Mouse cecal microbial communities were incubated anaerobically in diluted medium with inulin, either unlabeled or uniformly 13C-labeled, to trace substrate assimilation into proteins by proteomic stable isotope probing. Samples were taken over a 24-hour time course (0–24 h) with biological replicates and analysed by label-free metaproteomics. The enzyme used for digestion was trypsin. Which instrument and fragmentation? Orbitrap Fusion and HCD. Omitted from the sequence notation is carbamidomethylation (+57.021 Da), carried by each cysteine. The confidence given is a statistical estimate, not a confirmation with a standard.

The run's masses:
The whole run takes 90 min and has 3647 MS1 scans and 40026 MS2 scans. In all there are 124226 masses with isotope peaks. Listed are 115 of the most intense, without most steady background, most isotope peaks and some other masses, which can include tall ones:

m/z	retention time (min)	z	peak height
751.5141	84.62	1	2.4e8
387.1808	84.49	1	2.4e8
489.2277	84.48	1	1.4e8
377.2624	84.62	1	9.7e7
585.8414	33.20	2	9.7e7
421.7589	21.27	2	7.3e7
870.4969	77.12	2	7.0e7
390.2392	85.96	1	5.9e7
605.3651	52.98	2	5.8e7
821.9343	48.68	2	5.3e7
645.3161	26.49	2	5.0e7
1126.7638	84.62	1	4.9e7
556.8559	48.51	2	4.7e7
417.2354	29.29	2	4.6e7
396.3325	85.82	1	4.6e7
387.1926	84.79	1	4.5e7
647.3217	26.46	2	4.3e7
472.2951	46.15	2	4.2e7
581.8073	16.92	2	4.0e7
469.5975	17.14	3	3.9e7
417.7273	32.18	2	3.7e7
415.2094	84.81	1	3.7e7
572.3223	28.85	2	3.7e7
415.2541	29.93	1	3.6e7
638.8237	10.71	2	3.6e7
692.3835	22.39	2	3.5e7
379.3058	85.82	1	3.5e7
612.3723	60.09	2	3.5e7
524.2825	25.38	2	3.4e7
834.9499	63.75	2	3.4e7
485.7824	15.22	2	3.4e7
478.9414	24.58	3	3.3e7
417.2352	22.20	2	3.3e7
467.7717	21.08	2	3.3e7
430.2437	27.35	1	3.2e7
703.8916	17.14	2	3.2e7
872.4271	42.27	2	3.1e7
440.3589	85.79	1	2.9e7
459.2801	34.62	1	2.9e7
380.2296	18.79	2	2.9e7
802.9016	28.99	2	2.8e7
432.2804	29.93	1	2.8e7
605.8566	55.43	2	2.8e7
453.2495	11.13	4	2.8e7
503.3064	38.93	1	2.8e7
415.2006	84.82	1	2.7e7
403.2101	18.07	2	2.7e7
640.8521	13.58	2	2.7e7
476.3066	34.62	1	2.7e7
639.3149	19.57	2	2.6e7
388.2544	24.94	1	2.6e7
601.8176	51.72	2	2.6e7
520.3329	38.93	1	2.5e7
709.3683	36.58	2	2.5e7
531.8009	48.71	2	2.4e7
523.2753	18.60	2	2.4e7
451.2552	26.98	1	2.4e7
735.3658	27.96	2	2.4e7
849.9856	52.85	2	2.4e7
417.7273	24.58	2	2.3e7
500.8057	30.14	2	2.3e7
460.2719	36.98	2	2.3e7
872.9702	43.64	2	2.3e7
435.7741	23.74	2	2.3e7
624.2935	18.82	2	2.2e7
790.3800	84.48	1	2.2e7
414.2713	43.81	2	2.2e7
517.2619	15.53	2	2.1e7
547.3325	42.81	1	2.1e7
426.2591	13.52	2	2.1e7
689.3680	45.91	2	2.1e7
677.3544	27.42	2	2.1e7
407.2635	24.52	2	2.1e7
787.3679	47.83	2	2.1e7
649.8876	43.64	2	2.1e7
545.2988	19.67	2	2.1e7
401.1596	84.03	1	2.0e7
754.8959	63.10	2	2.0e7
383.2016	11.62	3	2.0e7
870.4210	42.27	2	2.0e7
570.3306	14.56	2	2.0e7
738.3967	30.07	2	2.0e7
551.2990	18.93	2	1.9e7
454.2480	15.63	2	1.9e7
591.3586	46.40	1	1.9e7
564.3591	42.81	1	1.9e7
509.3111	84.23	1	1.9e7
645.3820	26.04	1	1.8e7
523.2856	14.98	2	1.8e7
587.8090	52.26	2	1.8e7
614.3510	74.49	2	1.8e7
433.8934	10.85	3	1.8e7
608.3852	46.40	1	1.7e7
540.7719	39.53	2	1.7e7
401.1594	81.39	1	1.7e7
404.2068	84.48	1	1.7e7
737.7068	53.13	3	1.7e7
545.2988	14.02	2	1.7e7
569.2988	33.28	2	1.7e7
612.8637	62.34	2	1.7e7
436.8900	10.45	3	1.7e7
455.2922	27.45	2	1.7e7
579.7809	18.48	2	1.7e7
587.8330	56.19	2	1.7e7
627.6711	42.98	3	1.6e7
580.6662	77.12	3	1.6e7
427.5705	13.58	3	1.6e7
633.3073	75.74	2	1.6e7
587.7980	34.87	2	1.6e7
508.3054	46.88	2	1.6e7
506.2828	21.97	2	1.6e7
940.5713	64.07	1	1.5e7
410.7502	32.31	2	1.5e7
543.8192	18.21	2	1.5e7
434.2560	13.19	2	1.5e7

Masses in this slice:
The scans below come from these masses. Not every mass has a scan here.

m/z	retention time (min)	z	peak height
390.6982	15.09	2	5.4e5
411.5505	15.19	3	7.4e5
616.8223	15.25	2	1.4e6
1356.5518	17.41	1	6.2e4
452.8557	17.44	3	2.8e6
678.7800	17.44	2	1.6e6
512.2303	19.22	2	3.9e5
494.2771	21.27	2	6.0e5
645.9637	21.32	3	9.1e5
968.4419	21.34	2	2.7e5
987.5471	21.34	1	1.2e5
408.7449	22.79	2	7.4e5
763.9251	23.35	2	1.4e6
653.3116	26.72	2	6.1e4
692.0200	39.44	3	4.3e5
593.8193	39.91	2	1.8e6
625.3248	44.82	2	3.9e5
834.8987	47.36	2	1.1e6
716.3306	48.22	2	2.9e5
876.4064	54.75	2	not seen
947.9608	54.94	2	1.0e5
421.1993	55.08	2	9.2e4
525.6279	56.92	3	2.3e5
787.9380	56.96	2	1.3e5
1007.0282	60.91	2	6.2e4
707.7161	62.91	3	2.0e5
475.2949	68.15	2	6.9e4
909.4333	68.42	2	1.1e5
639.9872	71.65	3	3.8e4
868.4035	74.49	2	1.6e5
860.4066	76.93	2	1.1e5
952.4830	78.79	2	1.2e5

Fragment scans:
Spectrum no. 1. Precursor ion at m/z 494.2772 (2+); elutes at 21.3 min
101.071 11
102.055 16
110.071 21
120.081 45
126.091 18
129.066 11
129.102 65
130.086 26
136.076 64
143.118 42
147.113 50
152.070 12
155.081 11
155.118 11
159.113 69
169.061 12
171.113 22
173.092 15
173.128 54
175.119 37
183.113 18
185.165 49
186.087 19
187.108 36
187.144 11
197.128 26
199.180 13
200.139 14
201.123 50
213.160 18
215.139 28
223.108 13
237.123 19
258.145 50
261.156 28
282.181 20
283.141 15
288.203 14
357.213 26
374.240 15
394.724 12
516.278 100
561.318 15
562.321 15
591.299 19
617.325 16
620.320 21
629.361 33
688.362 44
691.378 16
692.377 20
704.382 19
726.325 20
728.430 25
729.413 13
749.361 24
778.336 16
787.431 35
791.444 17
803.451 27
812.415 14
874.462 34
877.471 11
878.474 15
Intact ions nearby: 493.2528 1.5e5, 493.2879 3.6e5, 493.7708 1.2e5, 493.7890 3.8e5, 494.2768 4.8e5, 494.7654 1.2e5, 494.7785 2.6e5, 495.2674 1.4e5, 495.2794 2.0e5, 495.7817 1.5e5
Sequences that fit: {"LSVADQLNK": 0.99}
Peak annotations: 101.071 imm. Q | 129.102 y1-H2O | 130.086 y1-NH3 | 147.113 y1 | 173.128 a2 | 183.113 b2-H2O | 201.123 b2 | 258.145 SVA internal | 261.156 y2 | 282.181 b3-H2O | 357.213 y3-NH3 | 374.240 y3 | 617.325 y5 | 688.362 y6 | 787.431 y7 | 874.462 y8

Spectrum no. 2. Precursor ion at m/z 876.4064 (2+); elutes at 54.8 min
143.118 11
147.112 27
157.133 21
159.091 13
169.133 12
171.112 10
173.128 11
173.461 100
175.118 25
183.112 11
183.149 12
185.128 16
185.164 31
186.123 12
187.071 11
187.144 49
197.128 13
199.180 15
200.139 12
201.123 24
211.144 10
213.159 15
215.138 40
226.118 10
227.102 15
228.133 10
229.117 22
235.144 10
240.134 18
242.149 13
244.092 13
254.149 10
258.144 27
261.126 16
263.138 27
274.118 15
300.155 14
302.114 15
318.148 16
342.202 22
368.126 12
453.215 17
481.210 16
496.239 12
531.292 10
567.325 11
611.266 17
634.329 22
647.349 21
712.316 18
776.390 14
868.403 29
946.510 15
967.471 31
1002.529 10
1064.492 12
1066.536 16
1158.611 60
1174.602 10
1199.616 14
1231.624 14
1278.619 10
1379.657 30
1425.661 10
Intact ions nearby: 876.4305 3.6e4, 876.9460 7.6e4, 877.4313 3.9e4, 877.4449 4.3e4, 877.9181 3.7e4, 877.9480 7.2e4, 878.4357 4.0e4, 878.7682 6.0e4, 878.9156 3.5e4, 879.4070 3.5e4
Sequences that fit: not identified

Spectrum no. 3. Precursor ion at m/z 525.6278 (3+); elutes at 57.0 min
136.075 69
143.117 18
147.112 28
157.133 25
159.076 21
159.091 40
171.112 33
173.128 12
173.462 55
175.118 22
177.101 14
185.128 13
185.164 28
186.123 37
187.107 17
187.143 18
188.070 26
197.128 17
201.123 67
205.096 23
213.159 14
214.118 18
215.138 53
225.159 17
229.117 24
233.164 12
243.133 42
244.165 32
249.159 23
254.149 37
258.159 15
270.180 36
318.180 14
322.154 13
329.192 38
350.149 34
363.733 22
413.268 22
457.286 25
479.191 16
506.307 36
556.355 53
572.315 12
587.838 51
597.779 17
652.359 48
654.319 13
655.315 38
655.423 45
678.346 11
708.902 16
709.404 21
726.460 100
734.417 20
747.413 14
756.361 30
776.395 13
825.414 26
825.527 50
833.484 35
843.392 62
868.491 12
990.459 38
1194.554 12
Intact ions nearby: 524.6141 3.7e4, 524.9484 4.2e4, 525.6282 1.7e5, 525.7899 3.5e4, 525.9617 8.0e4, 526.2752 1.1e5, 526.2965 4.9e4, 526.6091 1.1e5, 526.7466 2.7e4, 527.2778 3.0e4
Sequences that fit: {"GTLEYWVAVVKPGR": 0.99}
Peak annotations: 136.075 imm. Y | 159.076 b2 | 159.091 imm. W | 175.118 y1 | 244.165 a3 | 254.149 b3-H2O | 329.192 y3 | 363.733 y7++ | 413.268 y8++ | 457.286 y4 | 479.191 EYW internal | 506.307 y9++ | 556.355 y5 | 587.838 y10++ | 652.359 y11++ | 655.423 y6 | 708.902 y12++ | 709.404 y12++ isotope | 726.460 y7 | 825.527 y8
Another precursor seems to contribute: LGVLGFFSTGDQHAK/3 at m/z 526.28, with 147.112 y1 | 171.112 b2 | 270.180 b3 | 655.315 y6 | 734.417 b7 | 756.361 y7 | 843.392 y8 | 990.459 y9 | 1194.554 y11

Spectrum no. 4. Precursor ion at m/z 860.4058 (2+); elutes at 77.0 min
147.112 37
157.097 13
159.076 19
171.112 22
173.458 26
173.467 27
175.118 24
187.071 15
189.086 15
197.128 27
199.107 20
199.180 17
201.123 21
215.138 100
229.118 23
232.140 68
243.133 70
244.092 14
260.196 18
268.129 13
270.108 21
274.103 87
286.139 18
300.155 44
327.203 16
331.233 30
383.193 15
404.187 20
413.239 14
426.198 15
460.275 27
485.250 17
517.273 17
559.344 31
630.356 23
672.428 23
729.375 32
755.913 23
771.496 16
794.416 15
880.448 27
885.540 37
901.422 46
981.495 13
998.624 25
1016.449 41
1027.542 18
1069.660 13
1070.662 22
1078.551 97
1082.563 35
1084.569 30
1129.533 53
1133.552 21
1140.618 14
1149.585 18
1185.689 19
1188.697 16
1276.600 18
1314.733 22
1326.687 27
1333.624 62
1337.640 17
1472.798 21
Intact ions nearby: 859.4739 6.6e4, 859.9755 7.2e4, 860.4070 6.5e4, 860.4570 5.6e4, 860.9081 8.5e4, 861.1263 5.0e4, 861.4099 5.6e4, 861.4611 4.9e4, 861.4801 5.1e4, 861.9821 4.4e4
Sequences that fit: {"TGDLGFLDGDMLFYR": 0.99}
Peak annotations: 159.076 b2 | 175.118 y1 | 274.103 b3 | 286.139 GDL internal | 426.198 b5-H2O | 485.250 y3 | 729.375 y5 | 901.422 y7 | 1016.449 y8 | 1129.533 y9 | 1276.600 y10 | 1333.624 y11

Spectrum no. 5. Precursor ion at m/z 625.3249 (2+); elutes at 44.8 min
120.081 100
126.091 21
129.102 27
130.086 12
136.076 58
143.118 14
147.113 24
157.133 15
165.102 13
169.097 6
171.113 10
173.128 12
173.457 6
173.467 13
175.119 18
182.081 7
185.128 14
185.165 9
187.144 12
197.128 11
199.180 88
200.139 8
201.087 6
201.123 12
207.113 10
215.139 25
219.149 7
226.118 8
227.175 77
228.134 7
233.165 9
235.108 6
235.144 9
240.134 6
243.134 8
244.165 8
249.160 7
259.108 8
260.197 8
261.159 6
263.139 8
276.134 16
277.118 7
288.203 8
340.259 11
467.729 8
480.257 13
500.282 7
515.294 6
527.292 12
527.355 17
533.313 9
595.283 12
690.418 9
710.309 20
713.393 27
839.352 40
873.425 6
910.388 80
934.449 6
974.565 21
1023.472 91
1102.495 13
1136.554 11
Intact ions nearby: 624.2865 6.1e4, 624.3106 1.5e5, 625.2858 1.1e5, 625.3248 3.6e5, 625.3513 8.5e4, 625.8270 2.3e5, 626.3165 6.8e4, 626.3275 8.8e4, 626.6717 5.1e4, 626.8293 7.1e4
Sequences that fit: {"ILLAEDDFASR": 0.99}
Peak annotations: 120.081 imm. F | 157.133 LA-CO internal | 175.119 y1 | 185.128 LA internal | 199.180 a2 | 201.087 AE internal | 227.175 b2 | 340.259 b3 | 480.257 y4 | 595.283 y5 | 710.309 y6 | 839.352 y7 | 910.388 y8 | 1023.472 y9 | 1136.554 y10

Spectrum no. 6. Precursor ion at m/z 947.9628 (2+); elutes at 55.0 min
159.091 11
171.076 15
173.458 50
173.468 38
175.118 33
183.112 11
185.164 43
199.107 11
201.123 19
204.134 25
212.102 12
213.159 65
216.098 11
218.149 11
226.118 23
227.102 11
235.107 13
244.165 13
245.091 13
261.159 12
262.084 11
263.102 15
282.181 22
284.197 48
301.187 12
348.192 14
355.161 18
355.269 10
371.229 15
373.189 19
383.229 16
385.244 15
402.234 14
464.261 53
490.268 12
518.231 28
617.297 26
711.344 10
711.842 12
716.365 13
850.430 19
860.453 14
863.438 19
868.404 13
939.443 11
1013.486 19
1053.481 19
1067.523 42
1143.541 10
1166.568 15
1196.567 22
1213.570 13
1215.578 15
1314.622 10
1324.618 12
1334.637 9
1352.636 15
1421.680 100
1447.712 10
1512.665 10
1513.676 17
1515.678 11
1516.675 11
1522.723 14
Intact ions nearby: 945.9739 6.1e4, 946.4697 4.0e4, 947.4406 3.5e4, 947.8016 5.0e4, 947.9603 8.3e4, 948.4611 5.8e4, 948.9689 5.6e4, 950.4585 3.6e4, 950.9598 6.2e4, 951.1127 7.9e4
Sequences that fit: {"VLCTPQEGFFVVNNDR": 0.99}
Peak annotations: 175.118 y1 | 185.164 a2 | 213.159 b2 | 355.161 PQE internal | 373.189 b3 | 518.231 y4 | 617.297 y5 | 711.344 y12++ | 711.842 y12++ isotope | 716.365 y6 | 863.438 y7 | 939.443 prec-NH3++ | 1067.523 y9 | 1196.567 y10 | 1324.618 y11 | 1421.680 y12 | 1522.723 y13

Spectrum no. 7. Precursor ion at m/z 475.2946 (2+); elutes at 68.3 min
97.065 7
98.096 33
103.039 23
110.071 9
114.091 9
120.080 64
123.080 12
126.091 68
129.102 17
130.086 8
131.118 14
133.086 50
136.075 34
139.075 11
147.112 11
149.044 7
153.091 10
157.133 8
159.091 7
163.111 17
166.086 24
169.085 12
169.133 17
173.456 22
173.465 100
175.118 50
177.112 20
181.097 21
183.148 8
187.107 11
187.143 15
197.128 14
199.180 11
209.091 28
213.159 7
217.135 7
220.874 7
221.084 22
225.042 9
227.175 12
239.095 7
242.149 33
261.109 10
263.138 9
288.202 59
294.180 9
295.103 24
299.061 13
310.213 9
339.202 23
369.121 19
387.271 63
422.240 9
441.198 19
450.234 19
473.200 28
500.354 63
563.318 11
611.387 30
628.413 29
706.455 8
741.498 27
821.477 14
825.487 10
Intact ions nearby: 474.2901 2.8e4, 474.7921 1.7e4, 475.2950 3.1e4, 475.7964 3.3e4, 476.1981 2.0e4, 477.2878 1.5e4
Sequences that fit: {"[-17.0265]-QPLQLVLR": 0.35, "[-17.0265]-QPLQIVLR": 0.30, "[-17.0265]-QPLQLVIR": 0.30}
Peak annotations (first sequence): 175.118 y1 | 181.097 a2 | 209.091 b2 | 288.202 y2 | 294.180 a3 | 339.202 PLQ internal | 387.271 y3 | 422.240 a4 | 450.234 b4 | 500.354 y4 | 563.318 b5 | 611.387 y5-NH3 | 628.413 y5 | 741.498 y6

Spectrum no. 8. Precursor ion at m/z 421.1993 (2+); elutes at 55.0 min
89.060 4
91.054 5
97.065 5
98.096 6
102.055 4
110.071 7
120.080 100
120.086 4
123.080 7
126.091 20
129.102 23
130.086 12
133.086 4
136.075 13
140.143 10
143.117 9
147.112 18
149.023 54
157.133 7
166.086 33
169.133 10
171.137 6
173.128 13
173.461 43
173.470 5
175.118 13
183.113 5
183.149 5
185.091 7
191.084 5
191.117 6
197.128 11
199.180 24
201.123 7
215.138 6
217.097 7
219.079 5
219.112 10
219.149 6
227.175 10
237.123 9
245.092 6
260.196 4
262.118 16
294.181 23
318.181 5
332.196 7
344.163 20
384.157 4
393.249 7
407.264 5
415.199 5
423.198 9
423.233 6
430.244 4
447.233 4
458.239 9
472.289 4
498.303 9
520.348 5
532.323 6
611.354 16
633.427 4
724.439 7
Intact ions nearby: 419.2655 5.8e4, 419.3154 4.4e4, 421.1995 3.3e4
Sequences that fit: {"FNPVM[+15.9949]AF": 0.50}
Peak annotations: 120.080 imm. F | 166.086 y1 | 219.112 y2-H2O | 237.123 y2 | 245.092 b2-NH3 | 262.118 b2 | 344.163 PVM[+15.9949] internal | 384.157 y3 | 415.199 PVM[+15.9949]A internal | 430.244 a4 | 458.239 b4

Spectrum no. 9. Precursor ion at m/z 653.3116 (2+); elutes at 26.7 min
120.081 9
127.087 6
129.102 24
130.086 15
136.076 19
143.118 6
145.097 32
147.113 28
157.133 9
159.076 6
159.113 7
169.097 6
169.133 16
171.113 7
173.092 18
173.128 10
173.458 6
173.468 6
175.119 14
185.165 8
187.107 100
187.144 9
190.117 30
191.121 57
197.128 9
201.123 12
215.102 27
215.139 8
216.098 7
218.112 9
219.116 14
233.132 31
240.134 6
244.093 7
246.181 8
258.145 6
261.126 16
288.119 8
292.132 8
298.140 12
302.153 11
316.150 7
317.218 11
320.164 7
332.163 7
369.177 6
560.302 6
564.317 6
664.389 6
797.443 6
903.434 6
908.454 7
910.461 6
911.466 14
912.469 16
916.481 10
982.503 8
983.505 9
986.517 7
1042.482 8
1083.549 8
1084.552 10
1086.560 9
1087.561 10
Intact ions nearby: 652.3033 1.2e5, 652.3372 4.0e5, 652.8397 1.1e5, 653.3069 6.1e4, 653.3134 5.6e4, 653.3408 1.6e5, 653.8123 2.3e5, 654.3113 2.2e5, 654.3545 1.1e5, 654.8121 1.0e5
Sequences that fit: no reliable match

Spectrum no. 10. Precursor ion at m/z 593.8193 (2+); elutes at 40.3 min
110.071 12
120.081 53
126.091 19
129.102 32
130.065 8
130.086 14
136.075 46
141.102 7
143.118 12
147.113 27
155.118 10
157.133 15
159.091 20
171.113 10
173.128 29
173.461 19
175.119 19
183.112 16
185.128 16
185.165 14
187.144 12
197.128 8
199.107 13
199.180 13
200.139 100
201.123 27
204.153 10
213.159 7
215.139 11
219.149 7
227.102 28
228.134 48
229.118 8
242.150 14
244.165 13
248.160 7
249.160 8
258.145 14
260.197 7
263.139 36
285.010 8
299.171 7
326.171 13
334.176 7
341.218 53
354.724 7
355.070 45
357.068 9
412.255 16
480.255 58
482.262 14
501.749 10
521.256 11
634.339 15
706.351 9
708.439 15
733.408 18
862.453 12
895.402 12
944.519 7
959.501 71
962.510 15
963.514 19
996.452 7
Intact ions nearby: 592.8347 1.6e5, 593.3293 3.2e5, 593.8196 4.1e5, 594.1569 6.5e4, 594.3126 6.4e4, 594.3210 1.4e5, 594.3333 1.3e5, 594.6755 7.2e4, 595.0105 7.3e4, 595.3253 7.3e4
Sequences that fit: {"NLPEVISDATK": 0.99}
Peak annotations: 129.102 y1-H2O | 130.086 y1-NH3 | 147.113 y1 | 200.139 a2 | 228.134 b2 | 248.160 y2 | 326.171 PEV internal | 480.255 y9++ | 521.256 y5 | 634.339 y6 | 733.408 y7 | 862.453 y8 | 959.501 y9

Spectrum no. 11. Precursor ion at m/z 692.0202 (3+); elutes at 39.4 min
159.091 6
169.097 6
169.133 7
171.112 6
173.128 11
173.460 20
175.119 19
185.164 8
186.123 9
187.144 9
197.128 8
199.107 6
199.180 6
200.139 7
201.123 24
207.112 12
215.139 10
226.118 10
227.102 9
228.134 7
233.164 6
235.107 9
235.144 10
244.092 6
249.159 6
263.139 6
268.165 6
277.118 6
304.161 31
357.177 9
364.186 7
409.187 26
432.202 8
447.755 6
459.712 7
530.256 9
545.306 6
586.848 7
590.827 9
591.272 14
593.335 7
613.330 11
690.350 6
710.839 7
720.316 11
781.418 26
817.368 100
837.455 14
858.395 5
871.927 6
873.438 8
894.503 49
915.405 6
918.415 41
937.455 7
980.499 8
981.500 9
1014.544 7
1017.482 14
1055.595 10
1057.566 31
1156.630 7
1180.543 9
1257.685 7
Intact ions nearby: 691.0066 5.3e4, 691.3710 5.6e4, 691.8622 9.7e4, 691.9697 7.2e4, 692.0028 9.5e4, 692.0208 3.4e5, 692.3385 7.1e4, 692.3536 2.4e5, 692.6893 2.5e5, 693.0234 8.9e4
Sequences that fit: {"KENQLPAIYVTPEATDER": 0.99}
Peak annotations: 169.097 PA internal | 171.112 TP-CO internal | 173.128 VT-CO internal | 175.119 y1 | 199.107 TP internal | 201.123 VT internal | 227.102 PE internal | 235.144 YV-CO internal | 244.092 EN internal | 263.139 YV internal | 304.161 y2 | 364.186 YVT internal | 409.187 y7++ | 447.755 b8++ | 459.712 y8++ | 591.272 y5 | 613.330 b5 | 720.316 y6 | 781.418 b7 | 817.368 y7 | 894.503 b8 | 918.415 y8 | 1017.482 y9 | 1057.566 b9 | 1156.630 b10 | 1180.543 y10 | 1257.685 b11

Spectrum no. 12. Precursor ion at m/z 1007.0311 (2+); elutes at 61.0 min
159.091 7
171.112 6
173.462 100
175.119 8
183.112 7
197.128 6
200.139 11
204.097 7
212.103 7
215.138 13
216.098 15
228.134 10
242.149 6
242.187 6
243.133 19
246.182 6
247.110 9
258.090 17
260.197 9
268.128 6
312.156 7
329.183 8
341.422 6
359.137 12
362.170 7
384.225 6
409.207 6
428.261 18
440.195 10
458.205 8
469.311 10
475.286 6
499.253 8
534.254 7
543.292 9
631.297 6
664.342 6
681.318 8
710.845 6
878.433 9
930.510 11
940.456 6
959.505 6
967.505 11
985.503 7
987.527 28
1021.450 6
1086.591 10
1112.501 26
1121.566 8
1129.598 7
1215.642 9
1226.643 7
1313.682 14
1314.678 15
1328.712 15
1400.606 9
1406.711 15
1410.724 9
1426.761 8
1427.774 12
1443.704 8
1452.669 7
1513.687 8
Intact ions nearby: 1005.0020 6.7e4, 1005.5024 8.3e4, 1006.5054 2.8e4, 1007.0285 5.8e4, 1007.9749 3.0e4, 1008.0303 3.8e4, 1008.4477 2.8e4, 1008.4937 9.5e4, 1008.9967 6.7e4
Sequences that fit: {"NLPCTVIEVGPCVVTQVK": 0.99}
Peak annotations: 200.139 a2 | 228.134 b2 | 246.182 y2 | 475.286 y4 | 930.510 y8 | 987.527 y9 | 1086.591 y10 | 1215.642 y11 | 1328.712 y12 | 1427.774 y13

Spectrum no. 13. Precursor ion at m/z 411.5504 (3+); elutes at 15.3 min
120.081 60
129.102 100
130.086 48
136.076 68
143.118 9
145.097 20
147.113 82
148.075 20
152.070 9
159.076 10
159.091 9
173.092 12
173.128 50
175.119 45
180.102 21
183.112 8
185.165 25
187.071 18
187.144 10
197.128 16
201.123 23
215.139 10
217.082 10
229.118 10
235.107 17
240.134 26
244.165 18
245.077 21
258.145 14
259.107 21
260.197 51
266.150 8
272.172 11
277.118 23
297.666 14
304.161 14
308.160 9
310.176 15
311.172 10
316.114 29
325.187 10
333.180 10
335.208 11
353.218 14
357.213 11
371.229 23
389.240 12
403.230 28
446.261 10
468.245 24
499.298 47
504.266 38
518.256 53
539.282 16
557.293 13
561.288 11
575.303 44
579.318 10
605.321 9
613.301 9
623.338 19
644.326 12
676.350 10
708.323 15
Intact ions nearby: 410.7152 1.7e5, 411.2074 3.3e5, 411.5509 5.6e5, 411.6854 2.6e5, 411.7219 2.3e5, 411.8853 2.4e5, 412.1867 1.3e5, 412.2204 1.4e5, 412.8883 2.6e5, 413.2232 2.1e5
Sequences that fit: {"EKLDATADEIK": 0.99}
Peak annotations: 129.102 y1-H2O | 130.086 y1-NH3 | 147.113 y1 | 240.134 b2-H2O | 258.145 b2 | 260.197 y2 | 316.114 ADE internal | 353.218 b3-H2O | 357.213 KLD internal | 371.229 b3 | 389.240 y3 | 468.245 b4-H2O | 504.266 y4 | 539.282 b5-H2O | 557.293 b5 | 575.303 y5 | 676.350 y6

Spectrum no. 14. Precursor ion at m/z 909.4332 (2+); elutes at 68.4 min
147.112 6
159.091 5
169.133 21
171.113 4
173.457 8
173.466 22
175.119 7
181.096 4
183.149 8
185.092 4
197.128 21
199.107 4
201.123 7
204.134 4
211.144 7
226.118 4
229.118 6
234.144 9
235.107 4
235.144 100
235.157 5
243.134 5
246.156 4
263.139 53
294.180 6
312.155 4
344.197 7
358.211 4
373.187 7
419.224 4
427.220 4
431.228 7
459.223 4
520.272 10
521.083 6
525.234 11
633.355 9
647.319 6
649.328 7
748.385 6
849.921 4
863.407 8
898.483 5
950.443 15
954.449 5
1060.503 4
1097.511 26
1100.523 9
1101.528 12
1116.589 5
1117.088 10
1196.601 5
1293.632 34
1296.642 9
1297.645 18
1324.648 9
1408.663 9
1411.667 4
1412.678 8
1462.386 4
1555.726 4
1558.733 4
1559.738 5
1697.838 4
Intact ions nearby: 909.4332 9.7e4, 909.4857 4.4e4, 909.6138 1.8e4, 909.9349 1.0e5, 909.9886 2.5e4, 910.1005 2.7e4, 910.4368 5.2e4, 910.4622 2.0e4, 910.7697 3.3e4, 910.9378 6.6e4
Sequences that fit: {"YVFDPVFSDDLTNASK": 0.99}
Peak annotations: 147.112 y1 | 169.133 PV-CO internal | 197.128 PV internal | 201.123 DL-CO internal | 229.118 DL internal | 234.144 y2 | 235.107 FS internal | 235.144 a2 | 263.139 b2 | 312.155 DPV internal | 344.197 PVF internal | 419.224 y4 | 431.228 PVFS internal | 459.223 VFDP internal | 520.272 y5 | 525.234 b4 | 633.355 y6 | 647.319 y12++ | 748.385 y7 | 863.407 y8 | 950.443 y9 | 1097.511 y10 | 1293.632 y12 | 1408.663 y13 | 1555.726 y14

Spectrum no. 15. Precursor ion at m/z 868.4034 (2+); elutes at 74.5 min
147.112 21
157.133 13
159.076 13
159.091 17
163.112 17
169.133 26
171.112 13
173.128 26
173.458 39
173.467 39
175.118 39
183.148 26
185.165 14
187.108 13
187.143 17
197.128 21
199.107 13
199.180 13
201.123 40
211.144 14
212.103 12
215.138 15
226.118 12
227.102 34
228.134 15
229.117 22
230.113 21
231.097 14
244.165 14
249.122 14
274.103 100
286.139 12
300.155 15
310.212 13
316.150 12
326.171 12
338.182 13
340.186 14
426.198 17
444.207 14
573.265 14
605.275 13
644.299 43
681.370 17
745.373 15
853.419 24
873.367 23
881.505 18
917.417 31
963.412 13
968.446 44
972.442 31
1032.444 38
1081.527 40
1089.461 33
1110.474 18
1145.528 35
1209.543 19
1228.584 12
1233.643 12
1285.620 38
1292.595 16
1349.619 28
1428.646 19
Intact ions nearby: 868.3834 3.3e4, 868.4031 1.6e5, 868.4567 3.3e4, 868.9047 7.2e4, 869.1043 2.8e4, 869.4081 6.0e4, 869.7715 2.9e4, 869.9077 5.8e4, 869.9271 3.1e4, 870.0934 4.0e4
Against scan 4, the neutral mass is about 16.00 Da heavier. Recurring here: that scan's b2, b3 and y1. Moved by the same mass: that scan's y5 to 745.373, y7 to 917.417, y8 to 1032.444, y9 to 1145.528, y10 to 1292.595.
Sequences that fit: {"TGDLGFLDGDM[+15.9949]LFYR": 0.99}
Peak annotations: 159.076 b2 | 175.118 y1 | 274.103 b3 | 286.139 GDL internal | 338.182 y2 | 426.198 b5-H2O | 444.207 b5 | 573.265 y9++ | 681.370 y5-CH4SO | 745.373 y5 | 853.419 y7-CH4SO | 917.417 y7 | 968.446 y8-CH4SO | 1032.444 y8 | 1081.527 y9-CH4SO | 1145.528 y9 | 1285.620 y11-CH4SO | 1292.595 y10 | 1349.619 y11

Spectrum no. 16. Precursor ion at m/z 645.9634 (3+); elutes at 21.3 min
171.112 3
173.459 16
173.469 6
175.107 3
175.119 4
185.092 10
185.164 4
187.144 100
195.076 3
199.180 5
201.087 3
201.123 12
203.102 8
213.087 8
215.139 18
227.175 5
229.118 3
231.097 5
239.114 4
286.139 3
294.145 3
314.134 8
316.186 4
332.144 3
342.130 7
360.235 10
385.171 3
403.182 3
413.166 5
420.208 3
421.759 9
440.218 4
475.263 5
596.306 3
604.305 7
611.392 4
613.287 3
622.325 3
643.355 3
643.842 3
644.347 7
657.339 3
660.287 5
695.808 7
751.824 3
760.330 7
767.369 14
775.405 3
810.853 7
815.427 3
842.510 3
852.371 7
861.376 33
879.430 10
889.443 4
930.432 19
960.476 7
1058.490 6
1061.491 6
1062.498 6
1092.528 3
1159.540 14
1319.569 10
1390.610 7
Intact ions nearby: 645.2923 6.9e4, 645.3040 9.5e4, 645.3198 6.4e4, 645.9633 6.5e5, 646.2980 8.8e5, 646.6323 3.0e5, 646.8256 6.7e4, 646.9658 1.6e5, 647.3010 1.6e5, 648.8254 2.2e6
Sequences that fit: {"TITTEACTQYYEDGRK": 0.99}
Peak annotations: 175.107 TT-CO internal | 185.092 TT-H2O internal | 187.144 a2 | 201.087 EA internal | 203.102 TT internal | 213.087 TE-H2O internal | 215.139 b2 | 231.097 TE internal | 294.145 y5-NH3++ | 314.134 TTE-H2O internal | 316.186 b3 | 332.144 TTE internal | 360.235 y3 | 403.182 TTEA internal | 475.263 y4 | 604.305 y5 | 660.287 y10++ | 695.808 y11++ | 760.330 y12++ | 767.369 y6 | 810.853 y13++ | 852.371 y14-H2O++ | 861.376 y14++ | 930.432 y7 | 1058.490 y8 | 1159.540 y9 | 1319.569 y10 | 1390.610 y11

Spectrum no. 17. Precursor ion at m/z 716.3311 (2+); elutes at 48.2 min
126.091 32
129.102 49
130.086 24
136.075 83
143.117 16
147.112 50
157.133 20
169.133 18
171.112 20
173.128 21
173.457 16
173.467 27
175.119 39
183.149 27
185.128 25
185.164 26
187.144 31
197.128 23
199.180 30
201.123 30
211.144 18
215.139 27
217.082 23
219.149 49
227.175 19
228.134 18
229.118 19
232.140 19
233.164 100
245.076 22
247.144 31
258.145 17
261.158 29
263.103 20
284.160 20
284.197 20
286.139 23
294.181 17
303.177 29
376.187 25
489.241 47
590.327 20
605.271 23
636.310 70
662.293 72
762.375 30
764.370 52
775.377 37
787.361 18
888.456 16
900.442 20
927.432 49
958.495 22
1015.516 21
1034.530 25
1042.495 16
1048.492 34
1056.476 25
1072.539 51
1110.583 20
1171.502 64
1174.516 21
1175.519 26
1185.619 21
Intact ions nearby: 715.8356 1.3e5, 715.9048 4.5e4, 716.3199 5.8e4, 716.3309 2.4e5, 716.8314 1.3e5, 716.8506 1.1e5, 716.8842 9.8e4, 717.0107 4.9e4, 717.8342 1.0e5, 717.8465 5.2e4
Sequences that fit: {"LFDEYQFGEAGR": 0.99}
Peak annotations: 136.075 imm. Y | 175.119 y1 | 232.140 y2 | 233.164 a2 | 261.158 b2 | 303.177 y3 | 376.187 b3 | 489.241 y5 | 636.310 y6 | 764.370 y7 | 927.432 y8 | 1056.476 y9 | 1171.502 y10

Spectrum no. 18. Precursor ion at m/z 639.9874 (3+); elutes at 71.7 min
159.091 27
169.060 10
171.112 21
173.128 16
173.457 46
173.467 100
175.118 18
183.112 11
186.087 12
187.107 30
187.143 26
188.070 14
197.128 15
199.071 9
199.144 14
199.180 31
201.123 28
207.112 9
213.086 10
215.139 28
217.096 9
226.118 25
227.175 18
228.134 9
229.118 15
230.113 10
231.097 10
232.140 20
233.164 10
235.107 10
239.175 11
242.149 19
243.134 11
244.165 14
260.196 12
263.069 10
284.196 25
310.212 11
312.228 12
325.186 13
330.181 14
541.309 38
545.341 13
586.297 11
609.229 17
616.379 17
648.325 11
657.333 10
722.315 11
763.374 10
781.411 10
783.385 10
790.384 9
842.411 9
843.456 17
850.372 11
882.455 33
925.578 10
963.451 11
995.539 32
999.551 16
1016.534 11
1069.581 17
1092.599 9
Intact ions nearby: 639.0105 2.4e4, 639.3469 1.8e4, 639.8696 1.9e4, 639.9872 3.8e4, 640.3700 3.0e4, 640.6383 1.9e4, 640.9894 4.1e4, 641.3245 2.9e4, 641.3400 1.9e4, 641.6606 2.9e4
Sequences that fit: {"ANPQVFNALLQIM[+15.9949]DDGR": 0.90}
Peak annotations: 169.060 b2-NH3 | 175.118 y1 | 186.087 b2 | 232.140 y2 | 609.229 y5 | 657.333 b6 | 722.315 y6 | 842.411 b8 | 850.372 y7 | 963.451 y8

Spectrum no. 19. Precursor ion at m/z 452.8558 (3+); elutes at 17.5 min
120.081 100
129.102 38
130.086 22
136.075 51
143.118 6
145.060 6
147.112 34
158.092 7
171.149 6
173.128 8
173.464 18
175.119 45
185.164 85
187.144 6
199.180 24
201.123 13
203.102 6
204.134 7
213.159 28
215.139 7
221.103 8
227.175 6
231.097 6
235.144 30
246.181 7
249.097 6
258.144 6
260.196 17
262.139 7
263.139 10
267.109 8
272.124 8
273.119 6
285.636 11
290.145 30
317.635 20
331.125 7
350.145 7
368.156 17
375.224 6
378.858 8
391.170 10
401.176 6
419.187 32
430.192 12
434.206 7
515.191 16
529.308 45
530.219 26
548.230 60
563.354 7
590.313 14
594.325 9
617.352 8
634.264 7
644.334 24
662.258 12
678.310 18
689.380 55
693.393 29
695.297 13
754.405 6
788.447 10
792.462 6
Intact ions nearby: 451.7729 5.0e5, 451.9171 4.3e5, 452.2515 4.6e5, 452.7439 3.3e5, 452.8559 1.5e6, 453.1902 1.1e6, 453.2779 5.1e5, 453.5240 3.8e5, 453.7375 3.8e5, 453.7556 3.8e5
Sequences that fit: {"TEHM[+15.9949]FFEEDR": 0.99}
Peak annotations: 120.081 imm. F | 158.092 y1-NH3 | 175.119 y1 | 203.102 a2 | 231.097 b2 | 273.119 y2-NH3 | 290.145 y2 | 350.145 b3-H2O | 368.156 b3 | 401.176 y3-H2O | 419.187 y3 | 515.191 b4 | 530.219 y4-H2O | 548.230 y4 | 634.264 a5 | 662.258 b5 | 695.297 y5

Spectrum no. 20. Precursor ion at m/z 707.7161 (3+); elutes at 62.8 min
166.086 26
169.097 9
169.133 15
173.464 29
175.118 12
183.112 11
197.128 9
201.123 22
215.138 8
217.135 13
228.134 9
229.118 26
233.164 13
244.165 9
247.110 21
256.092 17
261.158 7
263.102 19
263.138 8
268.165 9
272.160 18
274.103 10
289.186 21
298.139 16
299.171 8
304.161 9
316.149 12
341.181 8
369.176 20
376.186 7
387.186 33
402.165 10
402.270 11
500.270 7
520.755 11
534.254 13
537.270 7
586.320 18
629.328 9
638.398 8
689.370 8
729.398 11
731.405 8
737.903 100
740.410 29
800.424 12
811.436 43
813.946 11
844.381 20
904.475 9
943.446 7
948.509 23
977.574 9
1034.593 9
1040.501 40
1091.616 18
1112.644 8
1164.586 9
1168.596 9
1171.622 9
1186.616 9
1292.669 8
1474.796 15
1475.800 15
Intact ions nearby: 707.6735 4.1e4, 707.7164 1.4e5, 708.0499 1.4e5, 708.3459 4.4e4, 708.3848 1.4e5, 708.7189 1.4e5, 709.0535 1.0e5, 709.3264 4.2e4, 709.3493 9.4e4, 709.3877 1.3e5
Sequences that fit: {"IDSALFPGTQGGPLEHVIAAK": 0.99}
Peak annotations: 201.123 a2 | 229.118 b2 | 233.164 LF-CO internal | 256.092 DSA-H2O internal | 261.158 LF internal | 268.165 GPL internal | 272.160 y3-NH3 | 274.103 DSA internal | 289.186 y3 | 298.139 b3-H2O | 316.149 b3 | 369.176 b4-H2O | 387.186 b4 | 402.270 y4 | 500.270 b5 | 629.328 b6-H2O | 638.398 y6 | 689.370 y14++ | 737.903 y15++ | 811.436 y16++ | 977.574 y9 | 1034.593 y10 | 1091.616 y11 | 1474.796 y15 | 1475.800 y15 isotope

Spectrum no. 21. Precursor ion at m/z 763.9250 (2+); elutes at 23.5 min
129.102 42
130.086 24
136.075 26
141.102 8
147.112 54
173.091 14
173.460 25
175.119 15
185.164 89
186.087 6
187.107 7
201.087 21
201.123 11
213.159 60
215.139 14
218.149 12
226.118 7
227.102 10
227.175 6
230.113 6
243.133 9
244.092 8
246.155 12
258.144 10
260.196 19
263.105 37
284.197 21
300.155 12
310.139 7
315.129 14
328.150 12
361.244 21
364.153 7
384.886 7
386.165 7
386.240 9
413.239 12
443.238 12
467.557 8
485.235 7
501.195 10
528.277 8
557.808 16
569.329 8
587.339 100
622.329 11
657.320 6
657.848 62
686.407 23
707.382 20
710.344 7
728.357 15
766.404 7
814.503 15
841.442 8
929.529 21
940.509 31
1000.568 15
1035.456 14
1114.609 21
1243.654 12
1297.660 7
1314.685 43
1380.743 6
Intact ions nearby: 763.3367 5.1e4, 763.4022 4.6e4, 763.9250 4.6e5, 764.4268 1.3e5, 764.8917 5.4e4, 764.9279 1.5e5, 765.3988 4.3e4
Sequences that fit: {"IVAENADKVPE[+14.0157]SLK": 0.55}
Peak annotations: 129.102 y1-H2O | 130.086 y1-NH3 | 147.112 y1 | 173.091 AE-CO internal | 185.164 a2 | 186.087 NA internal | 201.087 AE internal | 201.123 SL internal | 213.159 b2 | 244.092 EN internal | 260.196 y2 | 284.197 b3 | 300.155 VAE internal | 310.139 PE[+14.0157]S-H2O internal | 315.129 AEN internal | 328.150 PE[+14.0157]S internal | 386.165 AENA internal | 413.239 b4 | 557.808 y10++ | 569.329 y5-H2O | 587.339 y5 | 622.329 y11++ | 657.848 y12++ | 686.407 y6 | 707.382 y13++ | 814.503 y7 | 841.442 b8 | 929.529 y8 | 940.509 b9 | 1000.568 y9 | 1114.609 y10 | 1243.654 y11 | 1297.660 y12-NH3 | 1314.685 y12 | 1380.743 b13

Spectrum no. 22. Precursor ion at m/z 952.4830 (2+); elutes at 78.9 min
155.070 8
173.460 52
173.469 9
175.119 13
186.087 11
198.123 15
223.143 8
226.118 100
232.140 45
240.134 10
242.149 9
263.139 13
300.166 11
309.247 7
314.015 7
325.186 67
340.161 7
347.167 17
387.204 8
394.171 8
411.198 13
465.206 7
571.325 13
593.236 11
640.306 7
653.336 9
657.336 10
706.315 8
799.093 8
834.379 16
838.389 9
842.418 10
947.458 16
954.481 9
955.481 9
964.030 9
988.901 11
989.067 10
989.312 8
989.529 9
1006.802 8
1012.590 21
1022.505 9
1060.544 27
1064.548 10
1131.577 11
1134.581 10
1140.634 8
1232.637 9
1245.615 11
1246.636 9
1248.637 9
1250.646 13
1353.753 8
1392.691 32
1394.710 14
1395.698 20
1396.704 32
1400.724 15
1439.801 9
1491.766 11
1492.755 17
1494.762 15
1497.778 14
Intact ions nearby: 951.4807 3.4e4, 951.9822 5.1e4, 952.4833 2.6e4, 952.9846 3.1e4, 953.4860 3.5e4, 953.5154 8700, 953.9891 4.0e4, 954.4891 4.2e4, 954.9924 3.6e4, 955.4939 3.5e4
Sequences that fit: {"ANPQVFNALLQIMDDGR as its M+2 isotope": 0.99}
Peak annotations: 175.119 y1 | 186.087 b2 | 232.140 y2 | 325.186 PQV internal | 340.161 NPQ internal | 347.167 y3 | 394.171 b4-NH3 | 411.198 b4 | 593.236 y5 | 640.306 b6-NH3 | 657.336 b6 | 706.315 y6 | 834.379 y7 | 842.418 b8 | 947.458 y8 | 1060.544 y9 | 1131.577 y10 | 1245.615 y11 | 1392.691 y12 | 1491.766 y13

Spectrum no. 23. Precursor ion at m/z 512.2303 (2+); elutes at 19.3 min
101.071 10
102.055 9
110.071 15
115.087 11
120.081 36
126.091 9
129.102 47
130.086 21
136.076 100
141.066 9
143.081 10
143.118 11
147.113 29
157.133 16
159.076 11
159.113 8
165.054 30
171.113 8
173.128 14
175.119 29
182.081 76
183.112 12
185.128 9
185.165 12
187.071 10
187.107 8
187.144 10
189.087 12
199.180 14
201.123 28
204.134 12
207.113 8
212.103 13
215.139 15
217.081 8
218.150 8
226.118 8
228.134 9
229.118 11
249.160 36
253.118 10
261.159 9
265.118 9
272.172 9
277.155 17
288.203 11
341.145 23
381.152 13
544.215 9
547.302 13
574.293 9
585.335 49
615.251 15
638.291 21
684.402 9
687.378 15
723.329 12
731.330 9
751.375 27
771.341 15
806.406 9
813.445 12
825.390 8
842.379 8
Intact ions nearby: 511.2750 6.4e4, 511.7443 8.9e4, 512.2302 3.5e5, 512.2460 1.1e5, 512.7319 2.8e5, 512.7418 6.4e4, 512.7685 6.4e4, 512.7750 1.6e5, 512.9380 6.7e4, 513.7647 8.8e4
Sequences that fit: {"ENHYAVGAY": 0.95}
Peak annotations: 102.055 a1 | 110.071 imm. H | 136.076 imm. Y | 182.081 y1 | 228.134 AVG internal | 253.118 y2 | 381.152 b3 | 544.215 b4 | 615.251 b5 | 771.341 b7 | 842.379 b8

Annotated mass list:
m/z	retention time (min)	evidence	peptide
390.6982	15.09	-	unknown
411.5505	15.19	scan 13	EKLDATADEIK
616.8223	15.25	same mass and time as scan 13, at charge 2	EKLDATADEIK
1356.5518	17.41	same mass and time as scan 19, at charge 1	TEHM[+15.9949]FFEEDR
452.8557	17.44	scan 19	TEHM[+15.9949]FFEEDR
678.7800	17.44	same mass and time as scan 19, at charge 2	TEHM[+15.9949]FFEEDR
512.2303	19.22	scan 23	ENHYAVGAY
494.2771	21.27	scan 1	LSVADQLNK
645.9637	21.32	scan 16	TITTEACTQYYEDGRK
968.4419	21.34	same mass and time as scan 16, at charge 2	TITTEACTQYYEDGRK
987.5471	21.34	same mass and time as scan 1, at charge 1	LSVADQLNK
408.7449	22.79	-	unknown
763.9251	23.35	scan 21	IVAENADKVPE[+14.0157]SLK (uncertain)
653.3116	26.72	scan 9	unknown
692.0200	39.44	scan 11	KENQLPAIYVTPEATDER
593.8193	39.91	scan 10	NLPEVISDATK
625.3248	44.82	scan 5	ILLAEDDFASR
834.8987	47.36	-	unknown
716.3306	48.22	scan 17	LFDEYQFGEAGR
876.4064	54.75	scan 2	unknown
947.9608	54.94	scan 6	VLCTPQEGFFVVNNDR
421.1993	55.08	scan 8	FNPVM[+15.9949]AF (only a guess)
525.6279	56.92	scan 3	GTLEYWVAVVKPGR
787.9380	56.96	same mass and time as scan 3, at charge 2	GTLEYWVAVVKPGR
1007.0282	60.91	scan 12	NLPCTVIEVGPCVVTQVK
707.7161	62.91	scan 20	IDSALFPGTQGGPLEHVIAAK
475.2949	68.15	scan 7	[-17.0265]-QPLQLVLR (I or L uncertain)
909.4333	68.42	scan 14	YVFDPVFSDDLTNASK
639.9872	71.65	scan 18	ANPQVFNALLQIM[+15.9949]DDGR
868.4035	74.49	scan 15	TGDLGFLDGDM[+15.9949]LFYR
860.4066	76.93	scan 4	TGDLGFLDGDMLFYR
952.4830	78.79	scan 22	ANPQVFNALLQIMDDGR as its M+2 isotope